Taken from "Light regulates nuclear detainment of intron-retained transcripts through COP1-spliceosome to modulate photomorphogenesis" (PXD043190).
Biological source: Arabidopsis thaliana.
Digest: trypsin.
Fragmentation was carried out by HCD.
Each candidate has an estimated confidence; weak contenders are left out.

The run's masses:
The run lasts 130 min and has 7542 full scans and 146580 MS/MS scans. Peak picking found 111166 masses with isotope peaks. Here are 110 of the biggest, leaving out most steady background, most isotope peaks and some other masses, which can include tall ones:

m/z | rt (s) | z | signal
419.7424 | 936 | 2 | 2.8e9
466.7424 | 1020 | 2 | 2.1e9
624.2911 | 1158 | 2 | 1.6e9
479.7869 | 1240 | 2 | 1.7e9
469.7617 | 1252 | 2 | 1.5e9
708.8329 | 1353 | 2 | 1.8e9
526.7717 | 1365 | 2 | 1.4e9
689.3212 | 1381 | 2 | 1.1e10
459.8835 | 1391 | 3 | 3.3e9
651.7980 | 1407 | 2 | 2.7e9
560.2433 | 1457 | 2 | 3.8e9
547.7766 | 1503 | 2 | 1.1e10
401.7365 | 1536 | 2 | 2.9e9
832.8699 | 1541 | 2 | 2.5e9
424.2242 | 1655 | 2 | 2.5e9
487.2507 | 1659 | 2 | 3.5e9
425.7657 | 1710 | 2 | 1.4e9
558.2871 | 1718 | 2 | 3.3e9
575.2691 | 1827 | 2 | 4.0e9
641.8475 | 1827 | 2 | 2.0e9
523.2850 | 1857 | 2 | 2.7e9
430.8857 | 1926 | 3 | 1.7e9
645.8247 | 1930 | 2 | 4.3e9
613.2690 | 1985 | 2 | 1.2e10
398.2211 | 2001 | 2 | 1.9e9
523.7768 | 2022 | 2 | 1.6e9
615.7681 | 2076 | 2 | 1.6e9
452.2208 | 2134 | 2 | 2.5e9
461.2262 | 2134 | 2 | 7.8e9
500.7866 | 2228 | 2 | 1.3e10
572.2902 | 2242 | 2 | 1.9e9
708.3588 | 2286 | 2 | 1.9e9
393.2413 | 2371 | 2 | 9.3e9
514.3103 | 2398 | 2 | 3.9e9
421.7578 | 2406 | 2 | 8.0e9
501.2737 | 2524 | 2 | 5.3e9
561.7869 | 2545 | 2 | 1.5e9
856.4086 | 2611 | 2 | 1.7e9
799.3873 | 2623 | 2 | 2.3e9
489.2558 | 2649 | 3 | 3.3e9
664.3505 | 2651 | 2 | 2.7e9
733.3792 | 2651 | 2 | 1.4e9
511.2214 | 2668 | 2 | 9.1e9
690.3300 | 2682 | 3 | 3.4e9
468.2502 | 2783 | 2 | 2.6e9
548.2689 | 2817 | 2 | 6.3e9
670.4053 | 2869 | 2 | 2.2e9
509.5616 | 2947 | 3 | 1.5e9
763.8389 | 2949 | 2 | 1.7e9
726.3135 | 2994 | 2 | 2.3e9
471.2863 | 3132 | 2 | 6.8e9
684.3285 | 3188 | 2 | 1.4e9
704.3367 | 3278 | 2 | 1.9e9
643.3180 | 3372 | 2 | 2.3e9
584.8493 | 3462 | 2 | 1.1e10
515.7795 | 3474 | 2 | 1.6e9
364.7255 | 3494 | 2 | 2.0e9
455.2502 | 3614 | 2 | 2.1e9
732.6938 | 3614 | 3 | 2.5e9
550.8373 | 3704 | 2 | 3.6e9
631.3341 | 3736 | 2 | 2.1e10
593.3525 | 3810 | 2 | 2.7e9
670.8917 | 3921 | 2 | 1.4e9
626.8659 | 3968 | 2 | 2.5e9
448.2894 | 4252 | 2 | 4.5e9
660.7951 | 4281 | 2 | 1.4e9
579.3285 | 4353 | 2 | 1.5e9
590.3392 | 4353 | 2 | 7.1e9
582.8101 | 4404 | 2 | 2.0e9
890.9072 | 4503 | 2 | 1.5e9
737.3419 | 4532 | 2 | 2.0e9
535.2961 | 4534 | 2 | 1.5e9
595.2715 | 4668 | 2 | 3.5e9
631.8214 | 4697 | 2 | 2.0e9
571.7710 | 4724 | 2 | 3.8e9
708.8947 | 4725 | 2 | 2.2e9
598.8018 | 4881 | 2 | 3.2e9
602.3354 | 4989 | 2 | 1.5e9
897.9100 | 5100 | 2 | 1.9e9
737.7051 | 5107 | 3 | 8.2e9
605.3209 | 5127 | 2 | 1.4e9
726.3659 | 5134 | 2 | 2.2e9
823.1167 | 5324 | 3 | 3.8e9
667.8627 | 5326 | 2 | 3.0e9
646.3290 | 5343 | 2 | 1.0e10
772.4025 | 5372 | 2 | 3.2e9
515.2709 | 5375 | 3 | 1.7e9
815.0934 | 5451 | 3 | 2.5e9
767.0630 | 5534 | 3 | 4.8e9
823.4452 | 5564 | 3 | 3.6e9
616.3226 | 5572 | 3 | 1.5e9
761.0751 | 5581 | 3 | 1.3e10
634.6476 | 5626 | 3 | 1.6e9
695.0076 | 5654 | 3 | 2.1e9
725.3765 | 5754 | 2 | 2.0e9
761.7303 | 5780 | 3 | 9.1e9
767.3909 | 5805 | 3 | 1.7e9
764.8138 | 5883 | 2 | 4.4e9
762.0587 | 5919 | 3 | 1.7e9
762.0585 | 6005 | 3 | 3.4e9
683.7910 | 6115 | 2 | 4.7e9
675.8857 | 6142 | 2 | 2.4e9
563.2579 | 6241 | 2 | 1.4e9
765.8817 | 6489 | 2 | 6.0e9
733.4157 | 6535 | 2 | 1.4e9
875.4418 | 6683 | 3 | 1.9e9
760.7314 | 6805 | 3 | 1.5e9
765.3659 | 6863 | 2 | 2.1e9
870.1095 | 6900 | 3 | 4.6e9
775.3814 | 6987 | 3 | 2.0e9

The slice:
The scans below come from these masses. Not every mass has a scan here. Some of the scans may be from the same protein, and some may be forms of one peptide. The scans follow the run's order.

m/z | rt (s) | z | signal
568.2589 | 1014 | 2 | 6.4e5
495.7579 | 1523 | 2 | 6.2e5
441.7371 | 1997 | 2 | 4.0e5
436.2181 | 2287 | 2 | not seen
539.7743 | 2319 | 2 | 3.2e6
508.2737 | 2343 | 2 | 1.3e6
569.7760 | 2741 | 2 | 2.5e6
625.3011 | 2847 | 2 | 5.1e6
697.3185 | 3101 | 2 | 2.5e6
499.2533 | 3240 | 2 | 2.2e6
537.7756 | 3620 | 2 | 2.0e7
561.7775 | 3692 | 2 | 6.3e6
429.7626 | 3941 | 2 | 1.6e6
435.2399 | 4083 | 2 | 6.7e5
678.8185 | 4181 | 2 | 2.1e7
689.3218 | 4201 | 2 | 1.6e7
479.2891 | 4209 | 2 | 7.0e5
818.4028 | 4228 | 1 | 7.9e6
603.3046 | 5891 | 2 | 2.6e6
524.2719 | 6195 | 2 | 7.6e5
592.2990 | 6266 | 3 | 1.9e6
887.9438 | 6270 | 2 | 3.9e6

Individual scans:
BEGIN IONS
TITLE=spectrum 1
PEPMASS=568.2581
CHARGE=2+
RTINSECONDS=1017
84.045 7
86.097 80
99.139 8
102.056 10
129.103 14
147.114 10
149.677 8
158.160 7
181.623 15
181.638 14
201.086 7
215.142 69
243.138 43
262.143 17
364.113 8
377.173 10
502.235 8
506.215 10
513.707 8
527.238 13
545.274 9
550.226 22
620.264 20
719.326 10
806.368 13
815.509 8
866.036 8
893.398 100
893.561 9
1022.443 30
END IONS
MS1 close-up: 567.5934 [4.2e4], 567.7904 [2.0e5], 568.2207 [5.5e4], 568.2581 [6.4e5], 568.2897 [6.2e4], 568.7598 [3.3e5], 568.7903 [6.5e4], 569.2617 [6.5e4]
Best hit: IESSVNEDDK
P(correct): 99%
Lower-ranked matches: none close
Identified fragments: 84.045 imm(E-H2O); 86.097 imm(L/I); 102.056 imm(E); 129.103 y1-H2O; 147.114 y1; 215.142 a2; 243.138 b2; 262.143 y2; 377.173 y3; 506.215 y4; 620.264 y5; 719.326 y6; 806.368 y7; 893.398 y8; 1022.443 y9

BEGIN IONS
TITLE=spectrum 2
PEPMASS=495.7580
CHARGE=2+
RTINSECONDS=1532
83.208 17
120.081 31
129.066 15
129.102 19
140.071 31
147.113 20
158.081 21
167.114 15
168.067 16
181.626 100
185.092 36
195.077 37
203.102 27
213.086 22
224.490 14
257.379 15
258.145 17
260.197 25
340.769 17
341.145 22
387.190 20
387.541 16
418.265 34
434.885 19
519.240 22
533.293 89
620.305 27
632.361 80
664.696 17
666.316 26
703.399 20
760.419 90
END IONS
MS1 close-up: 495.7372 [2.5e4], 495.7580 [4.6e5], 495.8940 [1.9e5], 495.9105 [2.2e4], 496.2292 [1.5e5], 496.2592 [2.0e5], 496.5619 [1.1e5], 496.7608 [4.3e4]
Best hit: ETGAVDSALK
P(correct): 99%
Lower-ranked matches: none close
Identified fragments: 129.066 internal-GA; 129.102 y1-H2O; 147.113 y1; 203.102 a2; 213.086 b2-H2O; 258.145 y5-H2O++; 260.197 y2; 341.145 b4-H2O; 387.190 internal-DSAL; 418.265 y4; 533.293 y5; 632.361 y6; 703.399 y7; 760.419 y8

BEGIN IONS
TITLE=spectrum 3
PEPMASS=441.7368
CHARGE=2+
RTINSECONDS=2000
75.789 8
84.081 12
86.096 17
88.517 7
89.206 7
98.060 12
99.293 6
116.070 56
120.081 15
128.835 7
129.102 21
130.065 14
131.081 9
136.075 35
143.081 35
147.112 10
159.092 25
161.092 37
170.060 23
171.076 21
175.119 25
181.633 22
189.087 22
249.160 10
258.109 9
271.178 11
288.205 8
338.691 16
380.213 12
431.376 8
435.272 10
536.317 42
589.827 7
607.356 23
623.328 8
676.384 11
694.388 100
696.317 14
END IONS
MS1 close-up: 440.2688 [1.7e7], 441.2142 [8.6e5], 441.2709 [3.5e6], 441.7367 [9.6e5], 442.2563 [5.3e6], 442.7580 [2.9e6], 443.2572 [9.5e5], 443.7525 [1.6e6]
Best hit: STSATFLR
P(correct): 99%
Lower-ranked matches: none close
Identified fragments: 86.096 imm(L/I); 120.081 imm(F); 161.092 a2; 171.076 b2-H2O; 175.119 y1; 189.087 b2; 258.109 b3-H2O; 271.178 y2-NH3; 288.205 y2; 338.691 y6-H2O++; 435.272 y3; 536.317 y4; 607.356 y5; 676.384 y6-H2O; 694.388 y6

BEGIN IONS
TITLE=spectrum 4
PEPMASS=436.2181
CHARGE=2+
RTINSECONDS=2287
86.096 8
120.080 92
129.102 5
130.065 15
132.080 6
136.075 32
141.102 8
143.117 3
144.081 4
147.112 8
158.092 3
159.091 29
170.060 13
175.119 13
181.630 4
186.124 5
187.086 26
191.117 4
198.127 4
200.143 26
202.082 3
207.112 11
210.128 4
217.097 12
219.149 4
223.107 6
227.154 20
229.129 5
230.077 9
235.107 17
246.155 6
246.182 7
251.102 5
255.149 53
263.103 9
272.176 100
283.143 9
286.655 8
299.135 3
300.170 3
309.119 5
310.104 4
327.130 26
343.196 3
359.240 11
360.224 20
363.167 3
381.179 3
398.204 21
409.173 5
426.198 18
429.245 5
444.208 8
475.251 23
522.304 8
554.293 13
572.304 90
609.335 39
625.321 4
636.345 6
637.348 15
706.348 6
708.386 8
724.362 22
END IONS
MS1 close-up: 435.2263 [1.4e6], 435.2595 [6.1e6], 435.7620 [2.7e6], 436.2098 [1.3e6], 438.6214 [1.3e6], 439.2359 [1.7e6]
Best hit: FDSYIAR
P(correct): 99%
Lower-ranked matches: none close
Identified fragments: 86.096 imm(L/I); 120.080 imm(F); 136.075 imm(Y); 158.092 y1-NH3; 175.119 y1; 229.129 y2-NH3; 235.107 a2; 246.155 y2; 263.103 b2; 359.240 y3; 522.304 y4; 609.335 y5; 706.348 y6-H2O; 724.362 y6

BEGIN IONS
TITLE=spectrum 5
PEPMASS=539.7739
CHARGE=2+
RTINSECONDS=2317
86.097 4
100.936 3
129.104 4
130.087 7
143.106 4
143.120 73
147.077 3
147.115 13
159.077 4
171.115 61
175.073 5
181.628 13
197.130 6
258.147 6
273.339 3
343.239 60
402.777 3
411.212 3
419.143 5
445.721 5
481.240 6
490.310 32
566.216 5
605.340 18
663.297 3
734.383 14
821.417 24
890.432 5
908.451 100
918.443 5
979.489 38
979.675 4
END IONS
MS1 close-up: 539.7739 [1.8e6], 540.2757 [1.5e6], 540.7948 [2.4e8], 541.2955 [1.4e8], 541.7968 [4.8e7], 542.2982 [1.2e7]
Best hit: VASSEDFPVK
P(correct): 99%
Lower-ranked matches: none close
Identified fragments: 129.104 y1-H2O; 130.087 y1-NH3; 143.120 a2; 147.077 internal-SS-CO; 147.115 y1; 159.077 internal-AS; 171.115 b2; 175.073 internal-SS; 197.130 internal-PV; 258.147 b3; 343.239 y3; 411.212 y7++; 445.721 y8-H2O++; 481.240 y9-H2O++; 490.310 y4; 605.340 y5; 734.383 y6; 821.417 y7; 890.432 y8-H2O; 908.451 y8; 979.489 y9

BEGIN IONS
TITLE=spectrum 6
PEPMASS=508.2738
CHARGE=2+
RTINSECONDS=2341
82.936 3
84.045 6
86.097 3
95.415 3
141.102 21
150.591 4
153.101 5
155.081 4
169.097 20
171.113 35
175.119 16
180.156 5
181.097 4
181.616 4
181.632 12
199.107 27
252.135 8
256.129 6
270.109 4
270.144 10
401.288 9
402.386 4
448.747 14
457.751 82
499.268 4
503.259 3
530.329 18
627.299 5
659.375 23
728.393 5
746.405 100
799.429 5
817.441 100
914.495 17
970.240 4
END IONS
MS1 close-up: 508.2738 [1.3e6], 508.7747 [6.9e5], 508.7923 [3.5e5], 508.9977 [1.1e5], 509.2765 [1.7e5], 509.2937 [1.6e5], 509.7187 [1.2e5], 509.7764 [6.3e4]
Best hit: TPASEELLR
P(correct): 99%
Lower-ranked matches: none close
Identified fragments: 84.045 imm(E-H2O); 86.097 imm(L/I); 141.102 internal-PA-CO; 169.097 internal-PA; 171.113 a2; 175.119 y1; 181.097 b2-H2O; 199.107 b2; 252.135 b3-H2O; 256.129 internal-PAS; 270.144 b3; 401.288 y3; 448.747 y8-H2O++; 457.751 y8++; 499.268 precursor-H2O++; 530.329 y4; 627.299 internal-PASEEL; 659.375 y5; 728.393 y6-H2O; 746.405 y6; 799.429 y7-H2O; 817.441 y7; 914.495 y8

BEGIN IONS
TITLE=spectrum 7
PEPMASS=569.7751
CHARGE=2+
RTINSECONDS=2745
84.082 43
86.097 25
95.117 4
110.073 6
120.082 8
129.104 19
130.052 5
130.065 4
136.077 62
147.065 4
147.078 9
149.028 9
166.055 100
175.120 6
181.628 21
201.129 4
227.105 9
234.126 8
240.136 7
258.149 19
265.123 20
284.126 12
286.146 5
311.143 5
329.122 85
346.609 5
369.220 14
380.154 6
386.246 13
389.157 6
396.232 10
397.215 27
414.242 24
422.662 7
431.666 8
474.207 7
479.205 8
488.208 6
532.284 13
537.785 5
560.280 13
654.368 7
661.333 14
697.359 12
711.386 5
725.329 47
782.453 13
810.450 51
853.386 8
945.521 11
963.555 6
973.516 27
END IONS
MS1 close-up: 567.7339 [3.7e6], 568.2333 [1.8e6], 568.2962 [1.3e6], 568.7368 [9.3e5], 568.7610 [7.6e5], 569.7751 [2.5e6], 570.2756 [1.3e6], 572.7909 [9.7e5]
Best hit: KEGVPEGLYM[Oxidation]
P(correct): 99%
Lower-ranked matches: none close
Identified fragments: 84.082 imm(K-NH3); 86.097 imm(L/I); 136.077 imm(Y); 166.055 y1; 227.105 internal-PE; 240.136 b2-H2O; 258.149 b2; 265.123 y2-CH4SO; 286.146 internal-EGV; 329.122 y2; 386.246 a4; 396.232 b4-H2O; 397.215 b4-NH3; 414.242 b4; 537.785 precursor-CH4SO++; 560.280 internal-PEGLY; 661.333 y6-CH4SO; 697.359 b7; 725.329 y6; 782.453 a8; 810.450 b8; 945.521 a9; 973.516 b9

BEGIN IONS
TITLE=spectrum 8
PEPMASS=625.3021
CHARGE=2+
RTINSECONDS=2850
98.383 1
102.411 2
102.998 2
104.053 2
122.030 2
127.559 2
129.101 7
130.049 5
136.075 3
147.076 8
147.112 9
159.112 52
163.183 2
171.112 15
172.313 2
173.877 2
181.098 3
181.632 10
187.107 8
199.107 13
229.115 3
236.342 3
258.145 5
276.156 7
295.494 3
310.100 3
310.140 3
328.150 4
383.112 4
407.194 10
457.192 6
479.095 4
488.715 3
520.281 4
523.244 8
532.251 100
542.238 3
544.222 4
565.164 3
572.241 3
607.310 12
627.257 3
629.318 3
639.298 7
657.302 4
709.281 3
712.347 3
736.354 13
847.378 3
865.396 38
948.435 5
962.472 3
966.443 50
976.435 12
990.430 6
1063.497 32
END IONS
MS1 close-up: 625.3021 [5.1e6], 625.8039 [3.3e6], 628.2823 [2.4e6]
Best hit: SVPTEESLMEK
P(correct): 99%
Lower-ranked matches: none close
Identified fragments: 104.053 imm(M); 129.101 y1-H2O; 147.112 y1; 159.112 a2; 171.112 internal-PT-CO; 181.098 internal-PT-H2O; 187.107 b2; 199.107 internal-PT; 258.145 y2-H2O; 276.156 y2; 310.140 internal-PTE-H2O; 328.150 internal-PTE; 407.194 y3; 457.192 internal-PTEE; 520.281 y4; 523.244 y9-H2O++; 532.251 y9++; 544.222 internal-PTEES; 607.310 y5; 736.354 y6; 847.378 y7-H2O; 865.396 y7; 948.435 y8-H2O; 966.443 y8; 1063.497 y9

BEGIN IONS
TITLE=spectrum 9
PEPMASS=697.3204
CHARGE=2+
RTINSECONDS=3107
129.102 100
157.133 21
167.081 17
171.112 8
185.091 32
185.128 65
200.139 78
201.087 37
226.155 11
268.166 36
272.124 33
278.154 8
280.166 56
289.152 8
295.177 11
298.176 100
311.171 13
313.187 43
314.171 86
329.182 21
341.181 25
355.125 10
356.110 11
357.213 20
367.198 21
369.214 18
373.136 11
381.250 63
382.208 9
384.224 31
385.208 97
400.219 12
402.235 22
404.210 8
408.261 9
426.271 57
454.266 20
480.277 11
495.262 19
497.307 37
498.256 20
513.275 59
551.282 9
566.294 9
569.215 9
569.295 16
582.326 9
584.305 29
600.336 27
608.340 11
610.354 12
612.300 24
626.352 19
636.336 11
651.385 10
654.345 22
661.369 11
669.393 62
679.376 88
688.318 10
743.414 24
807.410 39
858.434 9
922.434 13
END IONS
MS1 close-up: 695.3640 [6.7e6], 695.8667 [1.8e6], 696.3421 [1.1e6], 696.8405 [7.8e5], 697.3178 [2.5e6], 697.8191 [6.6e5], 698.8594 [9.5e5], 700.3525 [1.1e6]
Best hit: QDEVDPM[Oxidation]VSVMK
P(correct): 45%
Lower-ranked matches: QDEVDPMVSVM[Oxidation]K (10%)
The peaks do not settle the modification site.
Identified fragments, assuming the first: 129.102 y1-H2O; 278.154 y2; 355.125 b3-H2O; 356.110 b3-NH3; 373.136 b3; 404.210 y7++; 569.215 b5-H2O; 688.318 precursor-H2O++; 743.414 y7-CH4SO; 807.410 y7; 858.434 y8-CH4SO; 922.434 y8

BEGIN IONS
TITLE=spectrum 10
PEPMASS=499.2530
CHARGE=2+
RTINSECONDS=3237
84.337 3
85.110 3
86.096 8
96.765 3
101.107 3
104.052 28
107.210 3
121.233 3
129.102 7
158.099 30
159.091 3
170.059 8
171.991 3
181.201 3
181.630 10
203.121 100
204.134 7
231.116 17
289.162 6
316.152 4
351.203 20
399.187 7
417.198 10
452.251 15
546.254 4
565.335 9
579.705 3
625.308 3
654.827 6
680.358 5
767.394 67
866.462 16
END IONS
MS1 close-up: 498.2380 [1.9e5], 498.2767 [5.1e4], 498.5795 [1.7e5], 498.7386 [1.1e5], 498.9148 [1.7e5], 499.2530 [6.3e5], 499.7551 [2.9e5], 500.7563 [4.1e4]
Best hit: MVSDITFGK
P(correct): 99%
Lower-ranked matches: none close
Identified fragments: 86.096 imm(L/I); 101.107 imm(K); 104.052 imm(M); 129.102 y1-H2O; 203.121 a2; 204.134 y2; 231.116 b2; 316.152 internal-SDI; 351.203 y3; 417.198 internal-SDIT; 452.251 y4; 546.254 b5; 565.335 y5; 680.358 y6; 767.394 y7; 866.462 y8

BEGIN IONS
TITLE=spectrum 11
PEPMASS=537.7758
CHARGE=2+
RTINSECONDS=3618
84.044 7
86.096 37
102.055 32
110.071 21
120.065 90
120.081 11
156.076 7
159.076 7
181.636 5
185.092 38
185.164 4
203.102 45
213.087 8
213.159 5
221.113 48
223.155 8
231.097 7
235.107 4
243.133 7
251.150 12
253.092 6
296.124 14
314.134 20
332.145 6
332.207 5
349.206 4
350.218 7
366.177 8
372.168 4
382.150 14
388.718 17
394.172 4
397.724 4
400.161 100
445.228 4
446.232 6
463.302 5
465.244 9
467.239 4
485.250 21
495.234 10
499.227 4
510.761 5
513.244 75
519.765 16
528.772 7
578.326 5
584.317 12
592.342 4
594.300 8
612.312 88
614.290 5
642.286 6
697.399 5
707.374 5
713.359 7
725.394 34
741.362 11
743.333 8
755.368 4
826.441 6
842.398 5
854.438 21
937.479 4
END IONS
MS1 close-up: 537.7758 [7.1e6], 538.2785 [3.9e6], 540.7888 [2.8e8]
Best hit: FDHIVIETT
P(correct): 99%
Lower-ranked matches: none close
Identified fragments: 84.044 imm(E-H2O); 86.096 imm(L/I); 102.055 y1-H2O; 110.071 imm(H); 120.065 y1; 120.081 imm(F); 185.164 internal-IV-CO; 203.102 y2-H2O; 213.087 internal-ET-H2O; 213.159 internal-IV; 221.113 y2; 223.155 internal-HI-CO; 231.097 internal-ET; 235.107 a2; 243.133 internal-IE; 251.150 internal-HI; 253.092 internal-DH; 332.145 y3-H2O; 350.218 internal-HIV; 366.177 internal-DHI; 372.168 a3; 382.150 b3-H2O; 397.724 y7-H2O++; 400.161 b3; 445.228 y4-H2O; 463.302 internal-HIVI; 465.244 internal-DHIV; 485.250 a4; 495.234 b4-H2O; 513.244 b4; 528.772 precursor-H2O++; 584.317 a5; 594.300 b5-H2O; 612.312 b5; 697.399 a6; 725.394 b6; 826.441 a7; 854.438 b7; 937.479 b8-H2O

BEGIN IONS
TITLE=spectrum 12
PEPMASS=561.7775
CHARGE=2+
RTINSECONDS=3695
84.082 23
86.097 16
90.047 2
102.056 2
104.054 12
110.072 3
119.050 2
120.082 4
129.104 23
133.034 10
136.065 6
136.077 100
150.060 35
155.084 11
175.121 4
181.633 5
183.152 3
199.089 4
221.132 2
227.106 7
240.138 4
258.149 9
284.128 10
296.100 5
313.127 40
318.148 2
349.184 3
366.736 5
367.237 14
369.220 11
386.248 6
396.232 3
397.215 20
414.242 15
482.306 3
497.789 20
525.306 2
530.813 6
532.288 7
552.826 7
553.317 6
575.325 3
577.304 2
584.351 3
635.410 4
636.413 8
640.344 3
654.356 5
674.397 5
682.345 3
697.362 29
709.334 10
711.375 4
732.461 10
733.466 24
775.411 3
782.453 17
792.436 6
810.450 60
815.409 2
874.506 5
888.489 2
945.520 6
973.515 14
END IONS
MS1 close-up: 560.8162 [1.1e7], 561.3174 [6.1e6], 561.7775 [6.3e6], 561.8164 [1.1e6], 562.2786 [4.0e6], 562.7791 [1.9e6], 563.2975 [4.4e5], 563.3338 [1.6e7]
Against scan 7, this peptide measures about 16.00 Da lighter. The peaks in common include that scan's b2, b4, b7, b8 and b9. Shifted by that mass: that scan's y1 to 150.060, y2 to 313.127, y6 to 709.334.
Best hit: KEGVPEGLYM
P(correct): 99%
Lower-ranked matches: none close
Identified fragments: 84.082 imm(K-NH3); 86.097 imm(L/I); 102.056 imm(E); 104.054 imm(M); 136.077 imm(Y); 150.060 y1; 227.106 internal-PE; 240.138 b2-H2O; 258.149 b2; 284.128 internal-PEG; 313.127 y2; 349.184 b7++; 386.248 a4; 396.232 b4-H2O; 397.215 b4-NH3; 414.242 b4; 640.344 b6; 697.362 b7; 709.334 y6; 782.453 a8; 792.436 b8-H2O; 810.450 b8; 945.520 a9; 973.515 b9

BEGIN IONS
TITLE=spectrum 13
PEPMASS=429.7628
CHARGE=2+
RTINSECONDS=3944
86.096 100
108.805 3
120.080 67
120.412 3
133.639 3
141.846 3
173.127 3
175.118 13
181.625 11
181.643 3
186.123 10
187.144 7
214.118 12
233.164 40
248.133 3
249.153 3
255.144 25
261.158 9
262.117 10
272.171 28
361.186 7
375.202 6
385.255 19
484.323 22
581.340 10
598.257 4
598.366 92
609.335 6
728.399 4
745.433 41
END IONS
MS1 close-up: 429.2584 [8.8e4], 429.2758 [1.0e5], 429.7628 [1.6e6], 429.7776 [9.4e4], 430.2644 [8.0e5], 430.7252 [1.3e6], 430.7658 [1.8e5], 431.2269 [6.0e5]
Best hit: IFNVIPR
P(correct): 99%
Lower-ranked matches: none close
Identified fragments: 86.096 imm(L/I); 120.080 imm(F); 175.118 y1; 186.123 internal-NV-CO; 214.118 internal-NV; 233.164 a2; 255.144 y2-NH3; 261.158 b2; 262.117 internal-FN; 272.171 y2; 361.186 internal-FNV; 375.202 b3; 385.255 y3; 484.323 y4; 581.340 y5-NH3; 598.366 y5; 745.433 y6

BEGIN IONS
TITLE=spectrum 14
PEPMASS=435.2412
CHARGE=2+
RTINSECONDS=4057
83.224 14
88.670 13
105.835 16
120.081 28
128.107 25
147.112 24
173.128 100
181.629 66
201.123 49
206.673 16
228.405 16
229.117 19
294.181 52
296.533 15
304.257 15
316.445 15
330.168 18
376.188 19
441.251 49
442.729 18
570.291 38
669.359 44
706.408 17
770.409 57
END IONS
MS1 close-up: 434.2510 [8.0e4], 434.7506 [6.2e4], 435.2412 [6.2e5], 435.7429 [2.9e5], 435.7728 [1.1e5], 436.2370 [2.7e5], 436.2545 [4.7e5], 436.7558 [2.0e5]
Best hit: VTVEFFK
P(correct): 99%
Lower-ranked matches: none close
Identified fragments: 120.081 imm(F); 147.112 y1; 173.128 a2; 201.123 b2; 229.117 internal-VE; 294.181 y2; 330.168 internal-TVE; 376.188 internal-VEF; 441.251 y3; 570.291 y4; 669.359 y5; 770.409 y6

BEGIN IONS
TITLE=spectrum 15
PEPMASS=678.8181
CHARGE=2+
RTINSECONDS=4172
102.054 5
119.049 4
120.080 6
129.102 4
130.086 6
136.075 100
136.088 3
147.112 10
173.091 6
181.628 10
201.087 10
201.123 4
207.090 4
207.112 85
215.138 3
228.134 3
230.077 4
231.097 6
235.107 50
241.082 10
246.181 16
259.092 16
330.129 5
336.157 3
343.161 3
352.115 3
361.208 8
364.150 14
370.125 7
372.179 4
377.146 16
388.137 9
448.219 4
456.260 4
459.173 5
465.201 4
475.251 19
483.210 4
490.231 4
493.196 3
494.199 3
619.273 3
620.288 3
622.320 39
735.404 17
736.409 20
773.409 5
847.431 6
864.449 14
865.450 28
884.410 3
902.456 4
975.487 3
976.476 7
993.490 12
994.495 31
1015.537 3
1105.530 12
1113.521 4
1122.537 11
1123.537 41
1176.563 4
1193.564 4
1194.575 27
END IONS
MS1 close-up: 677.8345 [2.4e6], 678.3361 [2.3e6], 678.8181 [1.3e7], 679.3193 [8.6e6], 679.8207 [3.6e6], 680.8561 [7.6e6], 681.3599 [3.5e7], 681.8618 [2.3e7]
Best hit: YAEEEIFNDVK
P(correct): 99%
Lower-ranked matches: none close
Identified fragments: 102.054 imm(E); 120.080 imm(F); 129.102 y1-H2O; 130.086 y1-NH3; 136.075 imm(Y); 147.112 y1; 173.091 internal-AE-CO; 201.087 internal-AE; 207.112 a2; 230.077 internal-ND; 231.097 internal-EE-CO; 235.107 b2; 241.082 internal-EE-H2O; 246.181 y2; 259.092 internal-EE; 330.129 internal-AEE; 336.157 a3; 361.208 y3; 364.150 b3; 370.125 internal-EEE-H2O; 372.179 internal-EEI; 377.146 internal-FND; 388.137 internal-EEE; 459.173 internal-AEEE; 465.201 a4; 475.251 y4; 490.231 internal-IFND; 493.196 b4; 622.320 y5; 735.404 y6; 864.449 y7; 975.487 y8-H2O; 993.490 y8; 1122.537 y9; 1193.564 y10

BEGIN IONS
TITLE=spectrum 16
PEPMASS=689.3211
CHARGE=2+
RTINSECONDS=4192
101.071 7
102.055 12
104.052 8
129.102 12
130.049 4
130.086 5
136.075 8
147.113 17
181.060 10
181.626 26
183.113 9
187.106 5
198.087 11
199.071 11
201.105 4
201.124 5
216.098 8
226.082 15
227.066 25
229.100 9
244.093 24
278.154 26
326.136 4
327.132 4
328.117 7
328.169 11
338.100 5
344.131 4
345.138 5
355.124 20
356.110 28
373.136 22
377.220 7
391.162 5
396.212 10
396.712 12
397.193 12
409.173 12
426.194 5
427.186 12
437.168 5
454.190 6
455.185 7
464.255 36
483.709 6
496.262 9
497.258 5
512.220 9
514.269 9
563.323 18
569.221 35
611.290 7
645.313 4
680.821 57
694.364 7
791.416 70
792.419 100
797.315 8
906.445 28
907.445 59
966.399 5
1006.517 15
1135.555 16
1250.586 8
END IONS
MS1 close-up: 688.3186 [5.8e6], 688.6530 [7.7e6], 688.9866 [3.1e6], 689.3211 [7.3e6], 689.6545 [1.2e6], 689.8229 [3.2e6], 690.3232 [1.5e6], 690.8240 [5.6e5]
Best hit: QDEVDPMVSVMK
P(correct): 99%
Lower-ranked matches: none close
Identified fragments: 101.071 a1; 102.055 imm(E); 104.052 imm(M); 129.102 y1-H2O; 130.086 y1-NH3; 147.113 y1; 187.106 internal-VS; 201.105 internal-PM-CO; 216.098 a2; 226.082 b2-H2O; 227.066 b2-NH3; 229.100 internal-PM; 244.093 b2; 278.154 y2; 328.169 internal-PMV; 344.131 internal-DPM; 345.138 a3; 355.124 b3-H2O; 356.110 b3-NH3; 373.136 b3; 377.220 y3; 396.212 y7++; 454.190 b4-H2O; 464.255 y4; 514.269 internal-PMVSV; 563.323 y5; 569.221 b5-H2O; 645.313 internal-PMVSVM; 694.364 y6; 791.416 y7; 797.315 b7-H2O; 906.445 y8

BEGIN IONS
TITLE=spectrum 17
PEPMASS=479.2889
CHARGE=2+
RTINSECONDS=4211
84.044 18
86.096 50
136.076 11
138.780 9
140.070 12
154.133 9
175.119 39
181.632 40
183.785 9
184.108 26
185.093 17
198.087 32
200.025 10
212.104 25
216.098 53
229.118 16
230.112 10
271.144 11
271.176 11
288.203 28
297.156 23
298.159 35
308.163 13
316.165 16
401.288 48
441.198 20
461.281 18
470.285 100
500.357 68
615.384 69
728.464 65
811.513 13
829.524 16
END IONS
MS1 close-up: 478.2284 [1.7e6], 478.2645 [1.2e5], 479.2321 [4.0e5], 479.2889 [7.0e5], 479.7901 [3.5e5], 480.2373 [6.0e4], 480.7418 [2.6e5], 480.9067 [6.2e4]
Best hit: QTLDVLLR
P(correct): 99%
Lower-ranked matches: none close
Identified fragments: 84.044 imm(Q-NH3); 86.096 imm(L/I); 175.119 y1; 212.104 b2-H2O; 229.118 internal-LD; 230.112 b2; 271.176 y2-NH3; 288.203 y2; 401.288 y3; 441.198 b4-NH3; 470.285 precursor-H2O++; 500.357 y4; 615.384 y5; 728.464 y6; 811.513 y7-H2O; 829.524 y7

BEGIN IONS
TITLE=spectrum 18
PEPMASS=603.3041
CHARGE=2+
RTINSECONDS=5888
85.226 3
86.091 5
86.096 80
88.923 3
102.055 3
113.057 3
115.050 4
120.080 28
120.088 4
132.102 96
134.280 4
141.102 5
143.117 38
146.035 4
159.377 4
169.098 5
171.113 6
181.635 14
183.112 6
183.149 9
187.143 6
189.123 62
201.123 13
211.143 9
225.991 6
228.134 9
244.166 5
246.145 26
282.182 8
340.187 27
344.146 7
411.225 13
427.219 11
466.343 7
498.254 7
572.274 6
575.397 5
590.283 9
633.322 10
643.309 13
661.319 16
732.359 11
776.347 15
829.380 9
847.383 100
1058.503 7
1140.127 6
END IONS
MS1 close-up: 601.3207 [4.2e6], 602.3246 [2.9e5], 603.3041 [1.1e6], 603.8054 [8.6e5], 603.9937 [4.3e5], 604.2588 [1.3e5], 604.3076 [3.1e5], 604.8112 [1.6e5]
Best hit: APLESYADIGGL
P(correct): 99%
Lower-ranked matches: none close
Identified fragments: 86.096 imm(L/I); 102.055 imm(E); 115.050 internal-GG; 132.102 y1; 141.102 a2; 169.098 b2; 171.113 y2-H2O; 183.149 internal-PL-CO; 189.123 y2; 211.143 internal-PL; 228.134 y3-H2O; 246.145 y3; 282.182 b3; 340.187 internal-PLE; 411.225 b4; 427.219 internal-PLES; 498.254 b5; 590.283 internal-PLESY; 633.322 a6; 643.309 b6-H2O; 661.319 b6; 732.359 b7; 829.380 b8-H2O; 847.383 b8

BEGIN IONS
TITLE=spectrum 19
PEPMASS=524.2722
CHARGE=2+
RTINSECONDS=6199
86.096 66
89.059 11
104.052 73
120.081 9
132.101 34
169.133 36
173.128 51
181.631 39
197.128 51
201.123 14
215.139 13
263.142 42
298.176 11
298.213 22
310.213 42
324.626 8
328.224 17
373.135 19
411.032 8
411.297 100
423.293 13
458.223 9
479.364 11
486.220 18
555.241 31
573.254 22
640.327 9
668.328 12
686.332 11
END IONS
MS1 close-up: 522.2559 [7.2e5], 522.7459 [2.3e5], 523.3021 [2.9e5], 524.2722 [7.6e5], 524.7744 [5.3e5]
Best hit: SIGAEDIVML
P(correct): 99%
Lower-ranked matches: none close
Identified fragments: 86.096 imm(L/I); 104.052 imm(M); 132.101 y1; 173.128 a2; 201.123 b2; 263.142 y2; 373.135 internal-GAED; 458.223 b5; 555.241 b6-H2O; 573.254 b6; 668.328 b7-H2O; 686.332 b7

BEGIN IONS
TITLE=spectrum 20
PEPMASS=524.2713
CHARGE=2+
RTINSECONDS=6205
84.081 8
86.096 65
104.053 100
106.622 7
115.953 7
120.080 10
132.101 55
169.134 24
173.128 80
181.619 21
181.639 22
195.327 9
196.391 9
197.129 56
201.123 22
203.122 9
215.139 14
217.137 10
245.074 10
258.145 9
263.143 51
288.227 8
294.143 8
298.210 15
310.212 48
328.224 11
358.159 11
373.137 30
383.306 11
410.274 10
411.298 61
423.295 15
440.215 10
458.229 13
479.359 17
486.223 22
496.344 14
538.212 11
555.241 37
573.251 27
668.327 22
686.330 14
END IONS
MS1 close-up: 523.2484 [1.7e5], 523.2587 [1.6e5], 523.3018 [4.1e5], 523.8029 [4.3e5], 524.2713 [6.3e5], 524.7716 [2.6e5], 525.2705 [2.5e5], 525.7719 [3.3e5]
Same precursor as scan 19 and at about the same time. Shared peaks include that scan's b2, b5, b6, b7, y1 and y2.
Best hit: SIGAEDIVML
P(correct): 99%
Lower-ranked matches: none close
Identified fragments: 86.096 imm(L/I); 104.053 imm(M); 132.101 y1; 173.128 a2; 201.123 b2; 245.074 internal-ED; 258.145 b3; 263.143 y2; 358.159 internal-EDI; 373.137 internal-GAED; 440.215 b5-H2O; 458.229 b5; 555.241 b6-H2O; 573.251 b6; 668.327 b7-H2O; 686.330 b7

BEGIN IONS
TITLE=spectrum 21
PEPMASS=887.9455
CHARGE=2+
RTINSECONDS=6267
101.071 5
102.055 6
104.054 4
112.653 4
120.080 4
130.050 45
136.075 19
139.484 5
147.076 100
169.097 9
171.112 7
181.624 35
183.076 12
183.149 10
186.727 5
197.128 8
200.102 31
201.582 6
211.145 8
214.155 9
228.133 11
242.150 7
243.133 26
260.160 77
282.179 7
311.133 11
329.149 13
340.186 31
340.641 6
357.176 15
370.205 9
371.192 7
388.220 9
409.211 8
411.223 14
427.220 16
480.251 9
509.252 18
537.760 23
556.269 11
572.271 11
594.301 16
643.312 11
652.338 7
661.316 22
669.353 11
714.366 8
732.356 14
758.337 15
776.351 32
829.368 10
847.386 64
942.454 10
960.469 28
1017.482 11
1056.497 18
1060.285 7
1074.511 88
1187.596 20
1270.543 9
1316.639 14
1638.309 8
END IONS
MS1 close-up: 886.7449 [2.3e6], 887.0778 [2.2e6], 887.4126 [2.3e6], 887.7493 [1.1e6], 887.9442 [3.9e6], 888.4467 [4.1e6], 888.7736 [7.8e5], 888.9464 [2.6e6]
Compared with scan 18, the neutral mass is about 569.28 Da heavier. The peaks in common include scan 18's b2, b3, b4, b6, b7 and b8.
Best hit: APLESYADIGGLEAQIQ
P(correct): 99%
Lower-ranked matches: none close
Identified fragments: 101.071 imm(Q); 102.055 imm(E); 130.050 y1-NH3; 136.075 imm(Y); 147.076 y1; 169.097 b2; 171.112 internal-IG; 183.149 internal-PL-CO; 200.102 internal-AQ; 211.145 internal-PL; 228.133 internal-IGG; 242.150 y2-H2O; 243.133 y2-NH3; 260.160 y2; 282.179 b3; 340.186 internal-PLE; 357.176 internal-ADIG; 371.192 y3-NH3; 388.220 y3; 411.223 b4; 427.220 internal-PLES; 480.251 b5-H2O; 643.312 b6-H2O; 661.316 b6; 732.356 b7; 829.368 b8-H2O; 847.386 b8; 942.454 b9-H2O; 960.469 b9; 1017.482 b10; 1056.497 b11-H2O; 1074.511 b11; 1187.596 b12; 1316.639 b13

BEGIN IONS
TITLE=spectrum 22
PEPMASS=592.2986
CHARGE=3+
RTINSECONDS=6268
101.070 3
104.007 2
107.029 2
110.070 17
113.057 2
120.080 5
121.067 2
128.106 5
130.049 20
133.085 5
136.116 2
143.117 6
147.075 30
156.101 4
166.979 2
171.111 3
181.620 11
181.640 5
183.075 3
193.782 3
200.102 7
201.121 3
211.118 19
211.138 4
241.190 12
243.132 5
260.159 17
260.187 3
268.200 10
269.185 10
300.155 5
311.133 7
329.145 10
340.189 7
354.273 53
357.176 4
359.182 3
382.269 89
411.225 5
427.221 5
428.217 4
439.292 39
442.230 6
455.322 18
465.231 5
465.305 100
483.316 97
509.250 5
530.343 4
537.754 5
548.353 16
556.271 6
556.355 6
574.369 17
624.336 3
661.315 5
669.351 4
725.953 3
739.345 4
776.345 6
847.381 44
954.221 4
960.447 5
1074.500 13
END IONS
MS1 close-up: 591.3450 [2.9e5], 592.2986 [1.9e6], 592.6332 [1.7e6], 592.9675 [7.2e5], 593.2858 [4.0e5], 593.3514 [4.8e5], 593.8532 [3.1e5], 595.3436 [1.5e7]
Same neutral mass as scan 21, in a different charge state and at about the same time. The peaks in common include scan 21's b4, b6, b8, b11, y1 and y2.
Best hit: APLESYADIGGLEAQIQ
P(correct): 90%
Lower-ranked matches: none close
Identified fragments: 101.070 imm(Q); 130.049 y1-NH3; 147.075 y1; 243.132 y2-NH3; 260.159 y2; 411.225 b4; 442.230 y4-NH3; 661.315 b6; 847.381 b8; 1074.500 b11

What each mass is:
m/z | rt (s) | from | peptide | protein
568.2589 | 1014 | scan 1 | IESSVNEDDK | CobW C-terminal domain-containing protein (A0A654ESB2)
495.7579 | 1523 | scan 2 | ETGAVDSALK | PSD
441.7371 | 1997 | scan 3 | STSATFLR | RPT2A (or a close relative)
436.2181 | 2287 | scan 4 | FDSYIAR | At2g39750
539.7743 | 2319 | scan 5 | VASSEDFPVK | PSD
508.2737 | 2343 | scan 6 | TPASEELLR | KIN5D
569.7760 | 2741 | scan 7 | KEGVPEGLYM[Oxidation] | RPT2A (or a close relative)
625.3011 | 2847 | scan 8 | SVPTEESLMEK | RTNLB5
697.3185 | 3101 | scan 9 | QDEVDPM[Oxidation]VSVMK (only a guess) | RPT2A (or a close relative), if the peptide is right
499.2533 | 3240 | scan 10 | MVSDITFGK | At2g39750
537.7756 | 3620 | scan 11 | FDHIVIETT | CobW C-terminal domain-containing protein (A0A654ESB2)
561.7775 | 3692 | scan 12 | KEGVPEGLYM | RPT2A (or a close relative)
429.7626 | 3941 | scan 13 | IFNVIPR | PSD
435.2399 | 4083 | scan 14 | VTVEFFK | KIN5D
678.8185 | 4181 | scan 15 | YAEEEIFNDVK | CobW C-terminal domain-containing protein (A0A654ESB2)
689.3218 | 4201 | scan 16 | QDEVDPMVSVMK | RPT2A (or a close relative)
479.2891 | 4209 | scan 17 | QTLDVLLR | PSD
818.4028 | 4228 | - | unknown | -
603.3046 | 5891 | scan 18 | APLESYADIGGL | RPT2A (or a close relative)
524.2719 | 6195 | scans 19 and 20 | SIGAEDIVML | CobW C-terminal domain-containing protein (A0A654ESB2)
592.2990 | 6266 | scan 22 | APLESYADIGGLEAQIQ | RPT2A (or a close relative)
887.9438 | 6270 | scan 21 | APLESYADIGGLEAQIQ | RPT2A (or a close relative)

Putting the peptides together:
- Scans 1, 11, 15, 19 and 20: 4 peptides of CobW C-terminal domain-containing protein (At1g80480, A0A654ESB2). These scans cover residues 139-148, 176-184, 197-207 and 299-308 of its 444 residues.
- Scans 2, 5, 13 and 17: 4 peptides of Exportin-T (PSD, Q7PC79). These scans cover residues 13-22, 644-653, 689-696 and 779-785 of its 988 residues.
- Scans 3, 7, 12, 16, 18, 21 and 22: 5 peptides of 26S proteasome regulatory subunit 4 homolog A (RPT2A, Q9SZD4). These scans cover residues 167-178, 182-198, 245-252 and 434-443 of its 443 residues. Each could also come from a close relative. Scan 9 may belong here too.
- Scans 4 and 10: 2 peptides of Probable methyltransferase PMT11 (At2g39750, O22285). These scans cover residues 293-301 and 512-518 of its 694 residues.
- Scans 6 and 14: 2 peptides of Kinesin-like protein KIN-5D (KIN5D, Q9LZU5). These scans cover residues 719-725 and 1002-1010 of its 1058 residues.